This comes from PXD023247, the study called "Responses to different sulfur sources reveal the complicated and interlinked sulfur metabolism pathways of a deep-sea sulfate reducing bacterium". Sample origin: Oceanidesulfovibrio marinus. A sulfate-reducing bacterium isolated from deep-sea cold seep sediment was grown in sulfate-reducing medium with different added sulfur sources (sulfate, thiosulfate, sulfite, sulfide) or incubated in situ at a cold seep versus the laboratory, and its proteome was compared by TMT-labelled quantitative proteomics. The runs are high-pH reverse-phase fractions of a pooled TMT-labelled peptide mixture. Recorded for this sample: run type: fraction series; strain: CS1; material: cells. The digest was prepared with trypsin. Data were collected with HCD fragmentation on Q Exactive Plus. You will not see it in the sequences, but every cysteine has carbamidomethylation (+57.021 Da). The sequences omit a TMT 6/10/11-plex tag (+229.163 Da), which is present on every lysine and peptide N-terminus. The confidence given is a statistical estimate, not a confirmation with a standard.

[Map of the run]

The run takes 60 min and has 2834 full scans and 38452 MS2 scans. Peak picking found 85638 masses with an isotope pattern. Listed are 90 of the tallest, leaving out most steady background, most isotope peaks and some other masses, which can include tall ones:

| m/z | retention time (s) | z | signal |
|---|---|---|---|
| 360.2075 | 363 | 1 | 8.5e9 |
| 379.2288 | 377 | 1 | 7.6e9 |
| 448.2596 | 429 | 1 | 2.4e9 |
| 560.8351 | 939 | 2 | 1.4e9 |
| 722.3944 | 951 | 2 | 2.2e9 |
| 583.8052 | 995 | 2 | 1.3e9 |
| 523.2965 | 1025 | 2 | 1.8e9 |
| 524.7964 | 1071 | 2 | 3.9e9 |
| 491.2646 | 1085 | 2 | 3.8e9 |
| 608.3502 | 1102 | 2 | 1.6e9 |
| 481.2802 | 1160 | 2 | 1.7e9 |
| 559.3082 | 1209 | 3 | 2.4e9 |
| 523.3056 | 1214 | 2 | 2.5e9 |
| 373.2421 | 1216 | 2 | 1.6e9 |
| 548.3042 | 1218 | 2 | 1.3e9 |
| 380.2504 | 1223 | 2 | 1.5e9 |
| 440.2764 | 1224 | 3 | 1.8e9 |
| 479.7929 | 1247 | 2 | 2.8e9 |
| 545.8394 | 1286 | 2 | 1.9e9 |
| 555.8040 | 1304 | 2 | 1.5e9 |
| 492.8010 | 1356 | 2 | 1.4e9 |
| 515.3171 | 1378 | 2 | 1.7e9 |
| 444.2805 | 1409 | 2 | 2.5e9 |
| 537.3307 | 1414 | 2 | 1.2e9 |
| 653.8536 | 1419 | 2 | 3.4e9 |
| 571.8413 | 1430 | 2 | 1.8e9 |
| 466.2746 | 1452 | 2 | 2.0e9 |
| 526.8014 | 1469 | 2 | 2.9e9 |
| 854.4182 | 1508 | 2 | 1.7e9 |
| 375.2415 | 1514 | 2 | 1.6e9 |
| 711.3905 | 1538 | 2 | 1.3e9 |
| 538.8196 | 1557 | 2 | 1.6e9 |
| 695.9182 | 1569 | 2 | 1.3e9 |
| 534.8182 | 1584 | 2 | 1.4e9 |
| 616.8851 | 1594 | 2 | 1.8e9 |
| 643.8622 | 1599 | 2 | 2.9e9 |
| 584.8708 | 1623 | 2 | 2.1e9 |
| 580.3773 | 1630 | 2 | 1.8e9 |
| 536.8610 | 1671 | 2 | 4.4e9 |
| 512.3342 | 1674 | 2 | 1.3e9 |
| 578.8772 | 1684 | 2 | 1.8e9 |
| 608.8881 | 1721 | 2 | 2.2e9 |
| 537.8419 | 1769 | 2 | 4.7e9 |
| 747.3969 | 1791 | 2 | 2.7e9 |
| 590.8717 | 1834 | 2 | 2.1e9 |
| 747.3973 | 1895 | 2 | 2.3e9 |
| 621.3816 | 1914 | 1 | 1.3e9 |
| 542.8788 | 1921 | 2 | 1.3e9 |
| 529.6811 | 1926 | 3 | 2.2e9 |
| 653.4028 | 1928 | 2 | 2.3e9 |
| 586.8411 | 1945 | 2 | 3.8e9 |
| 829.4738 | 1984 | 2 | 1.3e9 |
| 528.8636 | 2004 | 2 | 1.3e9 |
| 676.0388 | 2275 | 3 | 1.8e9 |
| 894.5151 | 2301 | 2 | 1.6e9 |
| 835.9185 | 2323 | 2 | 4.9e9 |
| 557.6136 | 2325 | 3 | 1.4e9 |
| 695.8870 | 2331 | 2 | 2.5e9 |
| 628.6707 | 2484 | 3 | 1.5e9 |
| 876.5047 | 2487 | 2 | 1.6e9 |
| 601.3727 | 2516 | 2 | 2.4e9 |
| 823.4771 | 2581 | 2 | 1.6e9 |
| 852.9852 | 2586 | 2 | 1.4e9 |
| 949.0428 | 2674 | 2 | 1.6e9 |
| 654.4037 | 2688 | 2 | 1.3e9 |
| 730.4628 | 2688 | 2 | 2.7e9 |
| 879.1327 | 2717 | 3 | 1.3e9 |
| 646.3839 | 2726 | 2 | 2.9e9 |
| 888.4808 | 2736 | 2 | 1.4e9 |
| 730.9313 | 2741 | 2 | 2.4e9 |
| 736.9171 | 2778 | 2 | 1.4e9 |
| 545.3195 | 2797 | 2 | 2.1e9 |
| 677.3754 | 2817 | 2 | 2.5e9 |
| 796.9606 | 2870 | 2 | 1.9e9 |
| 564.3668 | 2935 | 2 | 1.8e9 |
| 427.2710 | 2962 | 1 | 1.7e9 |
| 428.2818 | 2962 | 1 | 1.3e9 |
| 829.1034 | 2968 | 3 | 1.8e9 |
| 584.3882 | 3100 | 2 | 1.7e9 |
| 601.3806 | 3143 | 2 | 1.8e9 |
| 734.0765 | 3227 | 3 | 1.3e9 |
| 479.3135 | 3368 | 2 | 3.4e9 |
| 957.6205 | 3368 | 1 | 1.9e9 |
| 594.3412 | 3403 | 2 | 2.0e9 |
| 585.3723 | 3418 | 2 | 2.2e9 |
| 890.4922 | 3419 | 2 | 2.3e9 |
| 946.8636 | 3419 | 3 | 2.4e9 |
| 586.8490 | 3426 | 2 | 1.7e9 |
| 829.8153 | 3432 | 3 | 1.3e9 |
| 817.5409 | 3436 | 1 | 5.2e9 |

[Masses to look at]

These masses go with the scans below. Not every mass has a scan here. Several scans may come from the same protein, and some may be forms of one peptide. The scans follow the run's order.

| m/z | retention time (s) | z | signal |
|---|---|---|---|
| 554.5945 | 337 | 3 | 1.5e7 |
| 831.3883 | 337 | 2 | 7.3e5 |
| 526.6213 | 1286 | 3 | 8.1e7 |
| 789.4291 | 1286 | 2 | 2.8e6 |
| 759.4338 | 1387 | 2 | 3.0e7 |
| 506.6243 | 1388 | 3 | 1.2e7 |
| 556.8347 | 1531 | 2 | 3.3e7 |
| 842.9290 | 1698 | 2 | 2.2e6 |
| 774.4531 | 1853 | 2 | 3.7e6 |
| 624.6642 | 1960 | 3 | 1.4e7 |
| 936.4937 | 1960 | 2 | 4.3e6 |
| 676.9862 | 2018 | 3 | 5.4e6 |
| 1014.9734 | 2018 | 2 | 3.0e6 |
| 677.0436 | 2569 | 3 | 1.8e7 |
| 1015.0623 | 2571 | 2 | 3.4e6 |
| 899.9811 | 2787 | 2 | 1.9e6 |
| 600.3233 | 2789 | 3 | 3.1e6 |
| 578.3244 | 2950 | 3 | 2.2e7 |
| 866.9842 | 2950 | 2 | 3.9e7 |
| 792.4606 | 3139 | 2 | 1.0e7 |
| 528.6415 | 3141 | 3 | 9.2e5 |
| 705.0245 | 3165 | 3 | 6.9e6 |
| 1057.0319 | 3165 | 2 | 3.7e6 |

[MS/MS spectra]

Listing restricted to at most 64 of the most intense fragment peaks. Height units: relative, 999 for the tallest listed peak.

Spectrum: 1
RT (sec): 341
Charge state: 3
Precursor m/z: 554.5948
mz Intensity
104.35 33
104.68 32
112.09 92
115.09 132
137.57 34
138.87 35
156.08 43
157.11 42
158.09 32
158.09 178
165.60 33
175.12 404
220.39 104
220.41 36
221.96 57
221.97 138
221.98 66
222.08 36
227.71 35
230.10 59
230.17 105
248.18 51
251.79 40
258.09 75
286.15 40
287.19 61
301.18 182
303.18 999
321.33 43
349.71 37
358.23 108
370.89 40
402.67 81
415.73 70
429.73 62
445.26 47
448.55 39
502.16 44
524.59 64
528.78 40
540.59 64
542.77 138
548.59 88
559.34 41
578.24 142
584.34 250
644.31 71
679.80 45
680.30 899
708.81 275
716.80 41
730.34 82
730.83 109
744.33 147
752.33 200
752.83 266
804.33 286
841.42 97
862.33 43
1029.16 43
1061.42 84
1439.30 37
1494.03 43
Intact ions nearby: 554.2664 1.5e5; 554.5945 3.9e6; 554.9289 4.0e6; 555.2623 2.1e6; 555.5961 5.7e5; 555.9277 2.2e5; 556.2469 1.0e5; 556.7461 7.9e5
Top candidate: QSRPCPECDGAR
Assignment confidence: firm, 99%
From: UvrABC system protein A (uvrA, A0ABX6NF69)
Annotation:
imm R-NH3	112.09
y1-H2O	157.11
y1-NH3	158.09
y1	175.12
internal PC-CO	230.10
cleaved tag	230.17
internal PC	258.09
y3-NH3	286.15
b3 2+	301.18
y3	303.18
b4 2+	349.71
b1	358.23
y7 2+	402.67
b5 2+	429.73
b2	445.26
internal PECD	502.16
b7 2+	542.77
prec-H2O 3+	548.59
y5	578.24
b3-NH3	584.34
b9 2+	680.30
b10 2+	708.81
b11 2+	744.33
y7	804.33
b5-NH3	841.42
y9	1061.42

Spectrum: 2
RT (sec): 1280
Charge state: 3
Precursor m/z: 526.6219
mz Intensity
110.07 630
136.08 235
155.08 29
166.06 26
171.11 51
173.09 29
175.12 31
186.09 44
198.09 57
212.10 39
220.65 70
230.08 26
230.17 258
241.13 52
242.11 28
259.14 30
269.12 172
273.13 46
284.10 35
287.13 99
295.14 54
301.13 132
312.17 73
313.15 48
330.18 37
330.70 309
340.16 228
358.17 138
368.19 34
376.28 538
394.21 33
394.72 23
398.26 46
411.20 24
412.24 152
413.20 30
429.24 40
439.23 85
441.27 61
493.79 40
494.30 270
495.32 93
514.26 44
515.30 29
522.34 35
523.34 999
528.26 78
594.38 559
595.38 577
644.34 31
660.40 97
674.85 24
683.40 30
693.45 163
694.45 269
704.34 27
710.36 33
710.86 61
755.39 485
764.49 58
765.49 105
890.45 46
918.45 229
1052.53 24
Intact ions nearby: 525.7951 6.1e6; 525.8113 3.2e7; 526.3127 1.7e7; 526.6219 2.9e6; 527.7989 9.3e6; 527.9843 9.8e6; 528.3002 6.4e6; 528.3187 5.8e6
Top candidate: PAQGGDYHFK
Assignment confidence: firm, 99%
From: Beta-barrel porin 2 (E8L03_20175, A0ABX6NK90)
Annotation:
imm H	110.07
imm Y	136.08
internal QG	186.09
internal GGD	230.08
cleaved tag	230.17
internal YH-CO	273.13
internal YH	301.13
y3 2+	330.70
y1	376.28
b2	398.26
y4 2+	412.24
y2	523.34
b8 2+	528.26
y3	660.40
b6	755.39
a7	890.45
b7	918.45
y7	1052.53

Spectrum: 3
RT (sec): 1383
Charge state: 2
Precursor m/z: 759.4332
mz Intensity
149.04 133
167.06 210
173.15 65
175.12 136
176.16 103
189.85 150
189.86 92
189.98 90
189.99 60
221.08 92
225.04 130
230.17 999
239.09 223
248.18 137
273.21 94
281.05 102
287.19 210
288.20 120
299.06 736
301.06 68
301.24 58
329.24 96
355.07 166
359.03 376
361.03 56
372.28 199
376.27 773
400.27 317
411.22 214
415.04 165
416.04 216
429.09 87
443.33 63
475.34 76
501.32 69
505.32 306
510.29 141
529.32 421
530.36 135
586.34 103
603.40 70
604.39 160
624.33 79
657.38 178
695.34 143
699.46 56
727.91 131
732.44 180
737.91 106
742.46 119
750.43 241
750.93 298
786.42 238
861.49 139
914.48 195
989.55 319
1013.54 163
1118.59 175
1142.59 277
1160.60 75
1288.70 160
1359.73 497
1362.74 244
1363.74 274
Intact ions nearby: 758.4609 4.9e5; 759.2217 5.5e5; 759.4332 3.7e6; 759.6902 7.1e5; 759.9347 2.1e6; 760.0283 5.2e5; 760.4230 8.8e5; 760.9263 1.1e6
Top candidate: GIEGAEQVEK
Assignment confidence: firm, 99%
From: UvrABC system protein A (uvrA, A0ABX6NF69)
Annotation:
cleaved tag	230.17
b1	287.19
a2	372.28
y1	376.27
b2	400.27
a3	501.32
y2	505.32
b3	529.32
b4	586.34
y3	604.39
b5	657.38
y4	732.44
prec-H2O 2+	750.43
prec-H2O 2+ iso1	750.93
b6	786.42
y5	861.49
b7	914.48
y7	989.55
b8	1013.54
y8	1118.59
b9	1142.59

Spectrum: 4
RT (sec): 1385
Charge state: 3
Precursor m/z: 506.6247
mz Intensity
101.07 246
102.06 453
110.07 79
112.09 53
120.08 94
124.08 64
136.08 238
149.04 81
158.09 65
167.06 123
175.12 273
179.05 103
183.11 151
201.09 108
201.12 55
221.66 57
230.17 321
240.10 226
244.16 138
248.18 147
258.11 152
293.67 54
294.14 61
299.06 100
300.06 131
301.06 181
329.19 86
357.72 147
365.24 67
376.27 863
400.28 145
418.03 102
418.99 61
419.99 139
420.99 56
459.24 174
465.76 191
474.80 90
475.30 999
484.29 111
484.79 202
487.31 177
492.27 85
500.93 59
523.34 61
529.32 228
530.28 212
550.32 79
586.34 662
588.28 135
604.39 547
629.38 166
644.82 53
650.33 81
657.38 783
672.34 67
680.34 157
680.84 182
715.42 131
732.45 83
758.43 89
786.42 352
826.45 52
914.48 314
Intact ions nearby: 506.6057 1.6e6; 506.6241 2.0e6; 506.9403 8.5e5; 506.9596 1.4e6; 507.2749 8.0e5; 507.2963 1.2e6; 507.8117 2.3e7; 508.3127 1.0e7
Same neutral mass as scan 3, in a different charge state and at about the same time. The peaks in common include scan 3's b3, b4, b5, b6, b7, y1, y3 and y4.
Top candidate: GIEGAEQVEK
Assignment confidence: firm, 99%
From: UvrABC system protein A (uvrA, A0ABX6NF69)
Annotation:
imm Q	101.07
imm E	102.06
cleaved tag	230.17
internal EGA-H2O	240.10
y2-H2O 2+	244.16
internal EGA	258.11
y4-H2O 2+	357.72
y1	376.27
b2	400.28
y2-H2O	487.31
b3	529.32
b4	586.34
y3	604.39
a5	629.38
b5	657.38
y4-NH3	715.42
y4	732.45
a6	758.43
b6	786.42
b7	914.48

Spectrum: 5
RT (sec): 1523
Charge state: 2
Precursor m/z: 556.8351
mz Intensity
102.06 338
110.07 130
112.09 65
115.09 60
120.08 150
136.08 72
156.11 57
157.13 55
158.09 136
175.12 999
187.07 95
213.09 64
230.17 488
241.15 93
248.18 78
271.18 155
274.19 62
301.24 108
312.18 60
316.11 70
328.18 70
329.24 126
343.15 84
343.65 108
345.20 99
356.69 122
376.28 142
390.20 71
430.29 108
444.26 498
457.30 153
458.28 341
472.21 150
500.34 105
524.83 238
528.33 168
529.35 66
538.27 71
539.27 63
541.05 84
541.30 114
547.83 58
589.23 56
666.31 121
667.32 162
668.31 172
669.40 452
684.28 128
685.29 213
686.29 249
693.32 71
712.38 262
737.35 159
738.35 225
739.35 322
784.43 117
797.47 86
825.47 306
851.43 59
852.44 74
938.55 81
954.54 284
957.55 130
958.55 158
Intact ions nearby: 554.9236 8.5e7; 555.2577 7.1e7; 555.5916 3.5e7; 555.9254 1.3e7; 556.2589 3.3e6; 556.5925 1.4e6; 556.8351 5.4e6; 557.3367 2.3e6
Top candidate: VDNPGLIR
Assignment confidence: fair, 70%
From: UvrABC system protein A (uvrA, A0ABX6NF69), if the peptide is right
Annotation:
imm R-NH3	112.09
y1-NH3	158.09
y1	175.12
cleaved tag	230.17
y2-NH3	271.18
a1	301.24
b1	329.24
b2	444.26
prec-H2O 2+	547.83
y6	669.40
b5	712.38
y7	784.43
a6	797.47
b6	825.47
b7	938.55

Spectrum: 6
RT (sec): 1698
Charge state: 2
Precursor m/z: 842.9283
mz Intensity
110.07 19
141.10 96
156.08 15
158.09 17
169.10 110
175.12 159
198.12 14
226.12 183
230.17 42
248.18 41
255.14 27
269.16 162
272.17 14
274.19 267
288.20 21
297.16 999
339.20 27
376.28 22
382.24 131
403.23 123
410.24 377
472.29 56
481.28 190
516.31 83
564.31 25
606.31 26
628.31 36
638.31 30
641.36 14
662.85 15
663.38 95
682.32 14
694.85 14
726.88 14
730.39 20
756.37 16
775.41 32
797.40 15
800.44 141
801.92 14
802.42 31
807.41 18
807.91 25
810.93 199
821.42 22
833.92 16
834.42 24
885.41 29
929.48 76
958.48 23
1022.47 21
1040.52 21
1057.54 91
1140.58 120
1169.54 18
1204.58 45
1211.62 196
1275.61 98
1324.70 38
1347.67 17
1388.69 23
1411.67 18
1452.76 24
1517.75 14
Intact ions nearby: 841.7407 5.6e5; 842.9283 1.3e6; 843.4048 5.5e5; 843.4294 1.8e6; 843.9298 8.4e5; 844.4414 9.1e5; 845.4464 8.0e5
Top candidate: unassigned

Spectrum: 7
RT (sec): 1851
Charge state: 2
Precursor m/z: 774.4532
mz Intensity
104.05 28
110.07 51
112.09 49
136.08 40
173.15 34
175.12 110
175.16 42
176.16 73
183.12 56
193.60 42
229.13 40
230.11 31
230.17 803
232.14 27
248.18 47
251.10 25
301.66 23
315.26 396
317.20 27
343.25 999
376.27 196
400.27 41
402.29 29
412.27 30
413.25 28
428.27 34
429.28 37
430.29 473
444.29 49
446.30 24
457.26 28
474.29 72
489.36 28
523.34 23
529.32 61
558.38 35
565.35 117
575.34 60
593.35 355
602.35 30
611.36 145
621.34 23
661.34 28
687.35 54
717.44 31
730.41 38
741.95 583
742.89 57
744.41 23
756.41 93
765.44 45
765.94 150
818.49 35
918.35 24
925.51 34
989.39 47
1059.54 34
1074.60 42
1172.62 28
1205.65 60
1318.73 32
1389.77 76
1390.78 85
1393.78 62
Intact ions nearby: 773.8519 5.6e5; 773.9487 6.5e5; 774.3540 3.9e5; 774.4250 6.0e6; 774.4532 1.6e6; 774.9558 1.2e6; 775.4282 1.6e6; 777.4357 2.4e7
Top candidate: LMGAQTNNLK
Assignment confidence: firm, 99%
From: UvrABC system protein A (uvrA, A0ABX6NF69)
Annotation:
imm M	104.05
cleaved tag	230.17
a1	315.26
b1	343.25
y1	376.27
a2	446.30
b2	474.29
y2	489.36
b4	602.35
y4	717.44
b5	730.41
prec-H2O 2+	765.44
prec-NH3 2+	765.94
y5	818.49
b8	1059.54
y8	1074.60
b9	1172.62
y9	1205.65

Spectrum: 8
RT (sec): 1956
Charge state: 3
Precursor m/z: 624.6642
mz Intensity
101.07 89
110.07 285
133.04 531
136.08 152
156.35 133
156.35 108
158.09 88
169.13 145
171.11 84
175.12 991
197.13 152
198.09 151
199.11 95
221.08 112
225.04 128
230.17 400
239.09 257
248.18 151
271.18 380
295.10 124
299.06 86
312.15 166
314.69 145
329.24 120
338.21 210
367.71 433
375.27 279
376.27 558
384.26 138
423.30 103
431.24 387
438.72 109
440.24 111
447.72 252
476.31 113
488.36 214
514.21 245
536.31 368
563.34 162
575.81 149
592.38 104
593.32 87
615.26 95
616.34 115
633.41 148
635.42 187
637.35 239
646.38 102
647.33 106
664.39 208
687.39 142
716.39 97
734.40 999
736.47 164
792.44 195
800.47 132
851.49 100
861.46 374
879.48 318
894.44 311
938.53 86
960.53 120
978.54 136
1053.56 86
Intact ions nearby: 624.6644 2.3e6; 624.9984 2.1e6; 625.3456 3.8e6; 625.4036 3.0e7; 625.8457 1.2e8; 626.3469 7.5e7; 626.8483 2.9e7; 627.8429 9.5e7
Top candidate: VFSTQSVCPTCK
Assignment confidence: firm, 99%
From: UvrABC system protein A (uvrA, A0ABX6NF69)
Annotation:
imm Q	101.07
imm C(cam)	133.04
cleaved tag	230.17
b1	329.24
y4 2+	367.71
y1	376.27
y5-H2O 2+	438.72
y5 2+	447.72
b2	476.31
y2	536.31
b3	563.34
y3	637.35
b4-H2O	646.38
b4	664.39
y4-H2O	716.39
y4	734.40
b5	792.44
b6-H2O	861.46
b6	879.48
y5	894.44
b7-H2O	960.53
b7	978.54

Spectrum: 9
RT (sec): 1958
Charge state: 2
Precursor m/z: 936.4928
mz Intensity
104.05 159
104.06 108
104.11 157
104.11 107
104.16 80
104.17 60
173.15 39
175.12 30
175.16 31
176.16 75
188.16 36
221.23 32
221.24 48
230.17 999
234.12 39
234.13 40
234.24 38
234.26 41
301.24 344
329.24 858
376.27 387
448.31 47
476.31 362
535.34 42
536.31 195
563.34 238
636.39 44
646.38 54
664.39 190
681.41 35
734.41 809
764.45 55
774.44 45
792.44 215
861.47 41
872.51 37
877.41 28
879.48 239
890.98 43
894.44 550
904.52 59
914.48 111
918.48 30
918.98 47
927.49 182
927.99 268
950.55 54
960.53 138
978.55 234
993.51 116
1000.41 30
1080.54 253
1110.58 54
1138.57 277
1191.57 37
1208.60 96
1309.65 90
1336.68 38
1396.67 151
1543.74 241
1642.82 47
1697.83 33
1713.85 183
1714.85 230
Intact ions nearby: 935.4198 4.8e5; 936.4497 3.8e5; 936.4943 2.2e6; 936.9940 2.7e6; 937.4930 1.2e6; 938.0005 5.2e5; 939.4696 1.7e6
The same neutral mass as scan 8, at another charge and at about the same time. Recurring here: scan 8's b4, b5, b6, b7, y1, y2, y4 and y5.
Top candidate: VFSTQSVCPTCK
Assignment confidence: firm, 99%
From: UvrABC system protein A (uvrA, A0ABX6NF69)
Annotation:
cleaved tag	230.17
a1	301.24
b1	329.24
y1	376.27
a2	448.31
b2	476.31
a3	535.34
y2	536.31
b3	563.34
a4	636.39
b4-H2O	646.38
b4	664.39
y4	734.41
a5	764.45
b5-H2O	774.44
b5	792.44
b6-H2O	861.47
y5-NH3	877.41
b6	879.48
y5	894.44
prec-H2O 2+	927.49
prec-NH3 2+	927.99
a7	950.55
b7-H2O	960.53
b7	978.55
y6	993.51
y7	1080.54
a8	1110.58
b8	1138.57
y8-NH3	1191.57
y8	1208.60
y9	1309.65
b10	1336.68
y10	1396.67
y11	1543.74

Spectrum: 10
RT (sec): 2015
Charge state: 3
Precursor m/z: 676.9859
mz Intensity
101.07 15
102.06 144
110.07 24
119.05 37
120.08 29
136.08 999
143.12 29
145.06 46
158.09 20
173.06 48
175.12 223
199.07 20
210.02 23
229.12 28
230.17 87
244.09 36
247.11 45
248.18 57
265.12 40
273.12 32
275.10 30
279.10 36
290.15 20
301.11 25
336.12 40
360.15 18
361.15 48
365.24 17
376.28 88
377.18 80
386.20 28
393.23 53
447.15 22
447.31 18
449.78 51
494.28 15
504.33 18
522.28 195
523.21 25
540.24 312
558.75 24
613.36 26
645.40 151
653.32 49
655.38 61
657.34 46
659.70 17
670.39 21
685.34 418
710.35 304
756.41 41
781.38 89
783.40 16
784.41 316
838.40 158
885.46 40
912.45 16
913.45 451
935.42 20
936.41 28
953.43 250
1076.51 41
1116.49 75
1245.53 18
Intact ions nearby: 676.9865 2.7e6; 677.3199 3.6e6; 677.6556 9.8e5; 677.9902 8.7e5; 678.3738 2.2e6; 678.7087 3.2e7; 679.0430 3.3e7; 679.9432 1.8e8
Top candidate: YEYVEYN[+0.9840]GAGIYSDR
Assignment confidence: firm, 99%
From: Beta-barrel porin 2 (E8L03_20175, A0ABX6NK90)
Annotation:
imm E	102.06
imm Y	136.08
internal N[+0.9840]G-CO	145.06
y1-NH3	158.09
internal N[+0.9840]G	173.06
y1	175.12
internal VE	229.12
cleaved tag	230.17
internal N[+0.9840]GA	244.09
y2-NH3	273.12
internal YN[+0.9840]	279.10
y2	290.15
internal N[+0.9840]GAG	301.11
internal YN[+0.9840]G	336.12
y3-NH3	360.15
a1	365.24
y3	377.18
b1	393.23
a2	494.28
b2	522.28
y4-NH3	523.21
y4	540.24
y10 2+	558.75
y5	653.32
a3	657.34
b3	685.34
y6	710.35
a4	756.41
y7	781.38
b4	784.41
y8	838.40
a5	885.46
b5	913.45
y9-H2O	935.42
y9-NH3	936.41
y9	953.43
b6	1076.51
y10	1116.49
y11	1245.53

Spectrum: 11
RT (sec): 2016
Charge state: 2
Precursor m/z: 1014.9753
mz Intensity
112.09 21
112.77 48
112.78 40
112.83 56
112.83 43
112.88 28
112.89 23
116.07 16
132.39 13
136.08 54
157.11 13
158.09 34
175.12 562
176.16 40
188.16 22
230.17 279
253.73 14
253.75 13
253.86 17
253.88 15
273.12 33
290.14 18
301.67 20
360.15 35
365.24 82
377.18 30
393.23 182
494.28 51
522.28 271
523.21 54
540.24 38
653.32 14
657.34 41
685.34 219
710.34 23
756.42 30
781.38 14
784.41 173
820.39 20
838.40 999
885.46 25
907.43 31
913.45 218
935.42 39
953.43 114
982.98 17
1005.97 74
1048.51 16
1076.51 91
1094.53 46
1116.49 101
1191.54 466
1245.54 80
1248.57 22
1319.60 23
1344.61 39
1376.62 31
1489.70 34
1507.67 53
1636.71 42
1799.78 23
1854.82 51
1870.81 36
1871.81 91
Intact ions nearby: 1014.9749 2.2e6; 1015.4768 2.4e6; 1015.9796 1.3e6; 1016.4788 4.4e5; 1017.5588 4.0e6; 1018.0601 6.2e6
Same neutral mass as scan 10, at another charge and at about the same time. The peaks in common include that scan's y4, y5, y6, y7, y8, y9, y10 and y11.
Top candidate: YEYVEYN[+0.9840]GAGIYSDR
Assignment confidence: firm, 99%
From: Beta-barrel porin 2 (E8L03_20175, A0ABX6NK90)
Annotation:
imm R-NH3	112.09
imm Y	136.08
y1-H2O	157.11
y1-NH3	158.09
y1	175.12
cleaved tag	230.17
y2-NH3	273.12
y2	290.14
y3-NH3	360.15
a1	365.24
y3	377.18
b1	393.23
a2	494.28
b2	522.28
y4-NH3	523.21
y4	540.24
y5	653.32
a3	657.34
b3	685.34
y6	710.34
a4	756.42
y7	781.38
b4	784.41
y8-H2O	820.39
y8	838.40
a5	885.46
b5	913.45
y9-H2O	935.42
y9	953.43
prec-H2O 2+	1005.97
a6	1048.51
b6	1076.51
y10	1116.49
b7	1191.54
y11	1245.54
b8	1248.57
b9	1319.60
y12	1344.61
b10	1376.62
b11	1489.70
y13	1507.67
y14	1636.71
b14	1854.82

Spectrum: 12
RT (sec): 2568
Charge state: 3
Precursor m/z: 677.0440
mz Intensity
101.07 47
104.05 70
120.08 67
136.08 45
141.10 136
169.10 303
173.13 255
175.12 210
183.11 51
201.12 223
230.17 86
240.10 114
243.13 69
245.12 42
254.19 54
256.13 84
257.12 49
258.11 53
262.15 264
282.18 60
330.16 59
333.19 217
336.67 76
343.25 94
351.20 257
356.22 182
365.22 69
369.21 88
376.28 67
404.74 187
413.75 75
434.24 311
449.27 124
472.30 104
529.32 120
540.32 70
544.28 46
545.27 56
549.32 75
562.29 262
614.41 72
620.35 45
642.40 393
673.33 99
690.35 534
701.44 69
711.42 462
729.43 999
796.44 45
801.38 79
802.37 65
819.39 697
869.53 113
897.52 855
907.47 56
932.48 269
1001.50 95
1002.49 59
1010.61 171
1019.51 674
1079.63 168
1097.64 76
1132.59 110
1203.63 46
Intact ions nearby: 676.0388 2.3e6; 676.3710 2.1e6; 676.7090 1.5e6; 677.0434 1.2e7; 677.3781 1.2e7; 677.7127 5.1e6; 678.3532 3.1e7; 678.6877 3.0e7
Top candidate: IEGLSPAISLEQQTASR
Assignment confidence: firm, 99%
From: UvrABC system protein A (uvrA, A0ABX6NF69)
Annotation:
imm Q	101.07
internal PA-CO	141.10
internal PA	169.10
internal LS-CO	173.13
y1	175.12
internal LS-H2O	183.11
internal LS	201.12
cleaved tag	230.17
internal EQ-H2O	240.10
internal LE	243.13
y2-NH3	245.12
internal SPA	256.13
internal QQ	257.12
internal EQ	258.11
y2	262.15
internal PAI	282.18
internal SLE	330.16
y3	333.19
y6-H2O 2+	336.67
b1	343.25
internal LSPA	369.21
y4	434.24
b2	472.30
b3	529.32
y5-H2O	544.28
y5-NH3	545.27
y5	562.29
a4	614.41
b4	642.40
y6-NH3	673.33
y6	690.35
a5	701.44
b5-H2O	711.42
b5	729.43
y7-H2O	801.38
y7-NH3	802.37
y7	819.39
a7	869.53
b7	897.52
y8	932.48
y9-H2O	1001.50
y9-NH3	1002.49
b8	1010.61
y9	1019.51
b9-H2O	1079.63
b9	1097.64
y10	1132.59
y11	1203.63

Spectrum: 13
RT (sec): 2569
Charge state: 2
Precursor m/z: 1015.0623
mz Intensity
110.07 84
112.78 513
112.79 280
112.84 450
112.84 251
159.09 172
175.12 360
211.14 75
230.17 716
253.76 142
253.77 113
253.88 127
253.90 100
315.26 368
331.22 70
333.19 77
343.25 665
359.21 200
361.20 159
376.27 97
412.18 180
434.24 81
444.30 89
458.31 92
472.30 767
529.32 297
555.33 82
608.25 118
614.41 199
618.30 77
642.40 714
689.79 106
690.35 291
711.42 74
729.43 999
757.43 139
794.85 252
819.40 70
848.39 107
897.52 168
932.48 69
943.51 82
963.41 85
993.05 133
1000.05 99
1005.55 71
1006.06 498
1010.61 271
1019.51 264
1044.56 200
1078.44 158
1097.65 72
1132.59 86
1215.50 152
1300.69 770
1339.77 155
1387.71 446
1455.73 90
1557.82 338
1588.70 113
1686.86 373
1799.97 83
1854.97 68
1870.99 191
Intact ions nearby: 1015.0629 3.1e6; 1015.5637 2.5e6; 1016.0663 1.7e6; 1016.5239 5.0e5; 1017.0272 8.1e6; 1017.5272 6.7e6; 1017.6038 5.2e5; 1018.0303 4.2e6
Same neutral mass as scan 12, in a different charge state and at about the same time. Recurring here: that scan's y1, y3, y4, y6, y7, y8, y9 and y10.
Top candidate: IEGLSPAISLEQQTASR
Assignment confidence: firm, 99%
From: UvrABC system protein A (uvrA, A0ABX6NF69)
Annotation:
y1	175.12
cleaved tag	230.17
a1	315.26
y3	333.19
b1	343.25
y4	434.24
a2	444.30
b2	472.30
b3	529.32
a4	614.41
b4	642.40
y6	690.35
b5-H2O	711.42
b5	729.43
y7	819.40
b7	897.52
y8	932.48
prec-H2O 2+	1006.06
b8	1010.61
y9	1019.51
b9	1097.65
y10	1132.59
y12	1300.69
b11	1339.77
y13	1387.71
y15	1557.82
y16	1686.86

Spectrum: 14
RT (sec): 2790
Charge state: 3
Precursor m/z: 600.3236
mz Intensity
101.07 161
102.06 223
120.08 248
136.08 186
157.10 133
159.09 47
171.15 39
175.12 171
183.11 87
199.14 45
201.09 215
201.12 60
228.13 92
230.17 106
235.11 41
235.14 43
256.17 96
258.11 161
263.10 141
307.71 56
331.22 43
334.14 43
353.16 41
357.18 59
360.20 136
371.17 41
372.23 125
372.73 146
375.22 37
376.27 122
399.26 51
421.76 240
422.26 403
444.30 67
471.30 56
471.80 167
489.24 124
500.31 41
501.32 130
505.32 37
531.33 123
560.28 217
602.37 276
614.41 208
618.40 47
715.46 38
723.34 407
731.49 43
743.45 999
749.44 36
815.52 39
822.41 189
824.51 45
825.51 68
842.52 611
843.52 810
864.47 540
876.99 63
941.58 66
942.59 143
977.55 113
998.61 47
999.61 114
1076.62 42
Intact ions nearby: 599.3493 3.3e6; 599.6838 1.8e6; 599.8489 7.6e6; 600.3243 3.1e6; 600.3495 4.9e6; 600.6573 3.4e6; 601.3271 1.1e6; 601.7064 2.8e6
Top candidate: STLAFDIVYAEGQR
Assignment confidence: firm, 98%
From: UvrABC system protein A (uvrA, A0ABX6NF69)
Annotation:
imm Q	101.07
imm E	102.06
imm F	120.08
imm Y	136.08
y1	175.12
cleaved tag	230.17
internal AEG	258.11
internal AFD	334.14
y3	360.20
y4	489.24
b3	531.33
y5	560.28
b4	602.37
y6	723.34
b5	749.44
y7	822.41
b6	864.47
b7	977.55
b8	1076.62

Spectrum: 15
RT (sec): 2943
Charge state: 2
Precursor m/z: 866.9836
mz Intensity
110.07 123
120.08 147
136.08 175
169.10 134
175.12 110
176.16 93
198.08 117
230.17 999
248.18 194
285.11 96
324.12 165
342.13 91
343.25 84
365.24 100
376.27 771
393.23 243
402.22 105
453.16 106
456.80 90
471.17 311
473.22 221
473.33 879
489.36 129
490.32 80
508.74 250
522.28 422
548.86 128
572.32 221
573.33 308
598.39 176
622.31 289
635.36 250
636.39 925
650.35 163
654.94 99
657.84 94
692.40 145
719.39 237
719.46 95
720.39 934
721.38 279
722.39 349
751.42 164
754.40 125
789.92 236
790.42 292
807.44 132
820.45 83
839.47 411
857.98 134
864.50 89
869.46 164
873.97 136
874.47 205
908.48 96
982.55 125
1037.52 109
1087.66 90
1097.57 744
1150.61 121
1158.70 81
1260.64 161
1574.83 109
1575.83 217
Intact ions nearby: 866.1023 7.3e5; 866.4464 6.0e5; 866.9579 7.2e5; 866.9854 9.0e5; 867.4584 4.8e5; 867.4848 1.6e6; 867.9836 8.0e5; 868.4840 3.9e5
Top candidate: YELSFIDYPK
Assignment confidence: firm, 99%
From: Beta-barrel porin 2 (E8L03_20175, A0ABX6NK90)
Annotation:
imm F	120.08
imm Y	136.08
cleaved tag	230.17
a1	365.24
y1	376.27
b1	393.23
y2	473.33
b2	522.28
b3	635.36
y3	636.39
b4	722.39
y4	751.42
prec-H2O 2+	857.98
y5	864.50
b5	869.46
b6	982.55
b7	1097.57
b8	1260.64

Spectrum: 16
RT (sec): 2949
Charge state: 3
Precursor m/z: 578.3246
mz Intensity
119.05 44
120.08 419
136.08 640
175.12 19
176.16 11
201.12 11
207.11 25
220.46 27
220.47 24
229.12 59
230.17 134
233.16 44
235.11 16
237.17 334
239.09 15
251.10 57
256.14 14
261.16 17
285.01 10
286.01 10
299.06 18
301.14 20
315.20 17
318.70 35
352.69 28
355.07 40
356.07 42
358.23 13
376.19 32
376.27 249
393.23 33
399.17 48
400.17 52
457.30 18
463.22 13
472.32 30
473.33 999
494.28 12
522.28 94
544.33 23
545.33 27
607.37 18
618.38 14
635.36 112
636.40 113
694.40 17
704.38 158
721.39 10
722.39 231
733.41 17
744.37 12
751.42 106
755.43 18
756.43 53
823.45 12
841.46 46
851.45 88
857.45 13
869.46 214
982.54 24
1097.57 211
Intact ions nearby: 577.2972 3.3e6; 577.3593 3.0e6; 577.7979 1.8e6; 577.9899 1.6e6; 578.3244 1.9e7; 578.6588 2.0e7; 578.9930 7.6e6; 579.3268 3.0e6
The same neutral mass as scan 15, at another charge and at about the same time. Recurring here: scan 15's b4, b5, b6, b7, y1, y2, y3 and y4.
Top candidate: YELSFIDYPK
Assignment confidence: firm, 99%
From: Beta-barrel porin 2 (E8L03_20175, A0ABX6NK90)
Annotation:
imm F	120.08
imm Y	136.08
internal LS	201.12
internal SF-CO	207.11
internal ID	229.12
cleaved tag	230.17
internal FI-CO	233.16
internal SF	235.11
y2 2+	237.17
internal FI	261.16
y3 2+	318.70
internal FID	376.19
y1	376.27
b1	393.23
internal SFID	463.22
y2	473.33
a2	494.28
b2	522.28
a3	607.37
y3-H2O	618.38
b3	635.36
y3	636.40
a4	694.40
b4-H2O	704.38
b4	722.39
y4-H2O	733.41
y4	751.42
a5	841.46
b5-H2O	851.45
b5	869.46
b6	982.54
b7	1097.57

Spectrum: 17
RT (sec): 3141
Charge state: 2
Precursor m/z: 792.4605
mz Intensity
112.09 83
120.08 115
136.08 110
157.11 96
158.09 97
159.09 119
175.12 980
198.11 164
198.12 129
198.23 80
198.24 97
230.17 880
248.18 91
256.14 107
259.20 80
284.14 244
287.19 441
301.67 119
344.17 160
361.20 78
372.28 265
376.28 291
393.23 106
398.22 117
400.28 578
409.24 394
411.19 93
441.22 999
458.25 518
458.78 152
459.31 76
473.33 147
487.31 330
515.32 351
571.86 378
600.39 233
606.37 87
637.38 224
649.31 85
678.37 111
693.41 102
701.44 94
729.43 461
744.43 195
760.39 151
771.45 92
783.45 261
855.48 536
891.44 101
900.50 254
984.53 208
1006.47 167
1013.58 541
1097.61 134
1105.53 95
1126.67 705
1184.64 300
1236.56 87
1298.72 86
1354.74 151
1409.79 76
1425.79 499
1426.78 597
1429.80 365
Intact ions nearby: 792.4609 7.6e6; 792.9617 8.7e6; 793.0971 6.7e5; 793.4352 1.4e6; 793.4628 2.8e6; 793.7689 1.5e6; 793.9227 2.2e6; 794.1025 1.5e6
Top candidate: GLSLEGGGLLPWR
Assignment confidence: firm, 99%
From: UvrABC system protein A (uvrA, A0ABX6NF69)
Annotation:
imm R-NH3	112.09
y1-H2O	157.11
y1-NH3	158.09
imm W	159.09
y1	175.12
cleaved tag	230.17
internal PW-CO	256.14
a1	259.20
internal PW	284.14
b1	287.19
y2-NH3	344.17
y2	361.20
a2	372.28
b2	400.28
y3-NH3	441.22
y3	458.25
a3	459.31
b3	487.31
b4	600.39
a5	701.44
b5	729.43
prec-H2O 2+	783.45
y8	855.48
b8	900.50
y9	984.53
b9	1013.58
y10	1097.61
b10	1126.67
y11	1184.64
b12	1409.79
Apparently also in the isolation window: DKDVLLMVDEIQTGMGR/3 at m/z 793.43, with y6 649.31, y8 891.44, y9 1006.47, y10 1105.53, y11 1236.56

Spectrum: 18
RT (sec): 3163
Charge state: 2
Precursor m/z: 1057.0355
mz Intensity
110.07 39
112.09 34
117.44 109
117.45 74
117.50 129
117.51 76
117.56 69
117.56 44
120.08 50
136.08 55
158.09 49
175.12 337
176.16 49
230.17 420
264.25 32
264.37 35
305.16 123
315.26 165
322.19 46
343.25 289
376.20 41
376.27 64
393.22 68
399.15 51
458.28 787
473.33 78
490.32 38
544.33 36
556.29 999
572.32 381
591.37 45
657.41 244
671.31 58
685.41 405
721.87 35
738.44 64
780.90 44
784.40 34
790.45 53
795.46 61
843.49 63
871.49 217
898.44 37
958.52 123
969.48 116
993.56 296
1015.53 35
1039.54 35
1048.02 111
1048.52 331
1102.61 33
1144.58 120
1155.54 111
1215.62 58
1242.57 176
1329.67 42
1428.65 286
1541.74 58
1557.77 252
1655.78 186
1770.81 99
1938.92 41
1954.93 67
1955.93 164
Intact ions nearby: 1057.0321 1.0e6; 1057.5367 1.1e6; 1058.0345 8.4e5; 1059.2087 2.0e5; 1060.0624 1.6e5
Top candidate: LDNIWSGEANLDYAFR
Assignment confidence: firm, 99%
From: Beta-barrel porin 2 (E8L03_20175, A0ABX6NK90)
Annotation:
imm R-NH3	112.09
imm F	120.08
imm Y	136.08
y1-NH3	158.09
y1	175.12
cleaved tag	230.17
y2-NH3	305.16
a1	315.26
y2	322.19
b1	343.25
y3-NH3	376.20
y3	393.22
b2	458.28
a3	544.33
y4	556.29
b3	572.32
a4	657.41
y5	671.31
b4	685.41
y6	784.40
a5	843.49
b5	871.49
y7	898.44
b6	958.52
y8	969.48
b7	1015.53
prec-H2O 2+	1048.02
prec-NH3 2+	1048.52
b8	1144.58
y10	1155.54
b9	1215.62
y11	1242.57
b10	1329.67
y12	1428.65
y13	1541.74
b12	1557.77
y14	1655.78
y15	1770.81

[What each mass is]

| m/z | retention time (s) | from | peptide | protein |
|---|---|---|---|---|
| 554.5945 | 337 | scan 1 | QSRPCPECDGAR | uvrA |
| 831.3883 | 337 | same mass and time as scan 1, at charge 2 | QSRPCPECDGAR | uvrA |
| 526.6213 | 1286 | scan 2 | PAQGGDYHFK | Beta-barrel porin 2 (A0ABX6NK90) |
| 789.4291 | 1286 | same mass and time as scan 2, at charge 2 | PAQGGDYHFK | Beta-barrel porin 2 (A0ABX6NK90) |
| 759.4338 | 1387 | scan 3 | GIEGAEQVEK | uvrA |
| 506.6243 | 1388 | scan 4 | GIEGAEQVEK | uvrA |
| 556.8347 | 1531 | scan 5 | VDNPGLIR (uncertain) | uvrA, if the peptide is right |
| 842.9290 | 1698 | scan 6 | unknown | - |
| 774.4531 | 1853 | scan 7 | LMGAQTNNLK | uvrA |
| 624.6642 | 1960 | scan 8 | VFSTQSVCPTCK | uvrA |
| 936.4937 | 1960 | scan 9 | VFSTQSVCPTCK | uvrA |
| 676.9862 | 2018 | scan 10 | YEYVEYN[+0.9840]GAGIYSDR | Beta-barrel porin 2 (A0ABX6NK90) |
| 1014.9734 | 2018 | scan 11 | YEYVEYN[+0.9840]GAGIYSDR | Beta-barrel porin 2 (A0ABX6NK90) |
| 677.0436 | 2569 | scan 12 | IEGLSPAISLEQQTASR | uvrA |
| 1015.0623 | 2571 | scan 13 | IEGLSPAISLEQQTASR | uvrA |
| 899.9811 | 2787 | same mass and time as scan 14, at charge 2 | STLAFDIVYAEGQR | uvrA |
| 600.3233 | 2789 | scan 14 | STLAFDIVYAEGQR | uvrA |
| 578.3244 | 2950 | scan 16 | YELSFIDYPK | Beta-barrel porin 2 (A0ABX6NK90) |
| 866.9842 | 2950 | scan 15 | YELSFIDYPK | Beta-barrel porin 2 (A0ABX6NK90) |
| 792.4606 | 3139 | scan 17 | GLSLEGGGLLPWR | uvrA |
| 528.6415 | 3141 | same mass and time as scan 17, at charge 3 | GLSLEGGGLLPWR | uvrA |
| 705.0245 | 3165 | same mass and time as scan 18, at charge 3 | LDNIWSGEANLDYAFR | Beta-barrel porin 2 (A0ABX6NK90) |
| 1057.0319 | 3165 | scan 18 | LDNIWSGEANLDYAFR | Beta-barrel porin 2 (A0ABX6NK90) |

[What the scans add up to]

- Scans 1, 3, 4, 7, 8, 9, 12, 13, 14 and 17: 7 peptides of UvrABC system protein A (uvrA, A0ABX6NF69). These scans cover residues 40-53, 78-94, 246-257, 299-311, 384-395, 598-607 and 657-666 of its 927 residues. Scan 5 may belong here too.
- Scans 2, 10, 11, 15, 16 and 18: 4 peptides of Beta-barrel porin 2 (E8L03_20175, A0ABX6NK90). These scans cover residues 39-48, 227-236 and 361-391 of its 427 residues.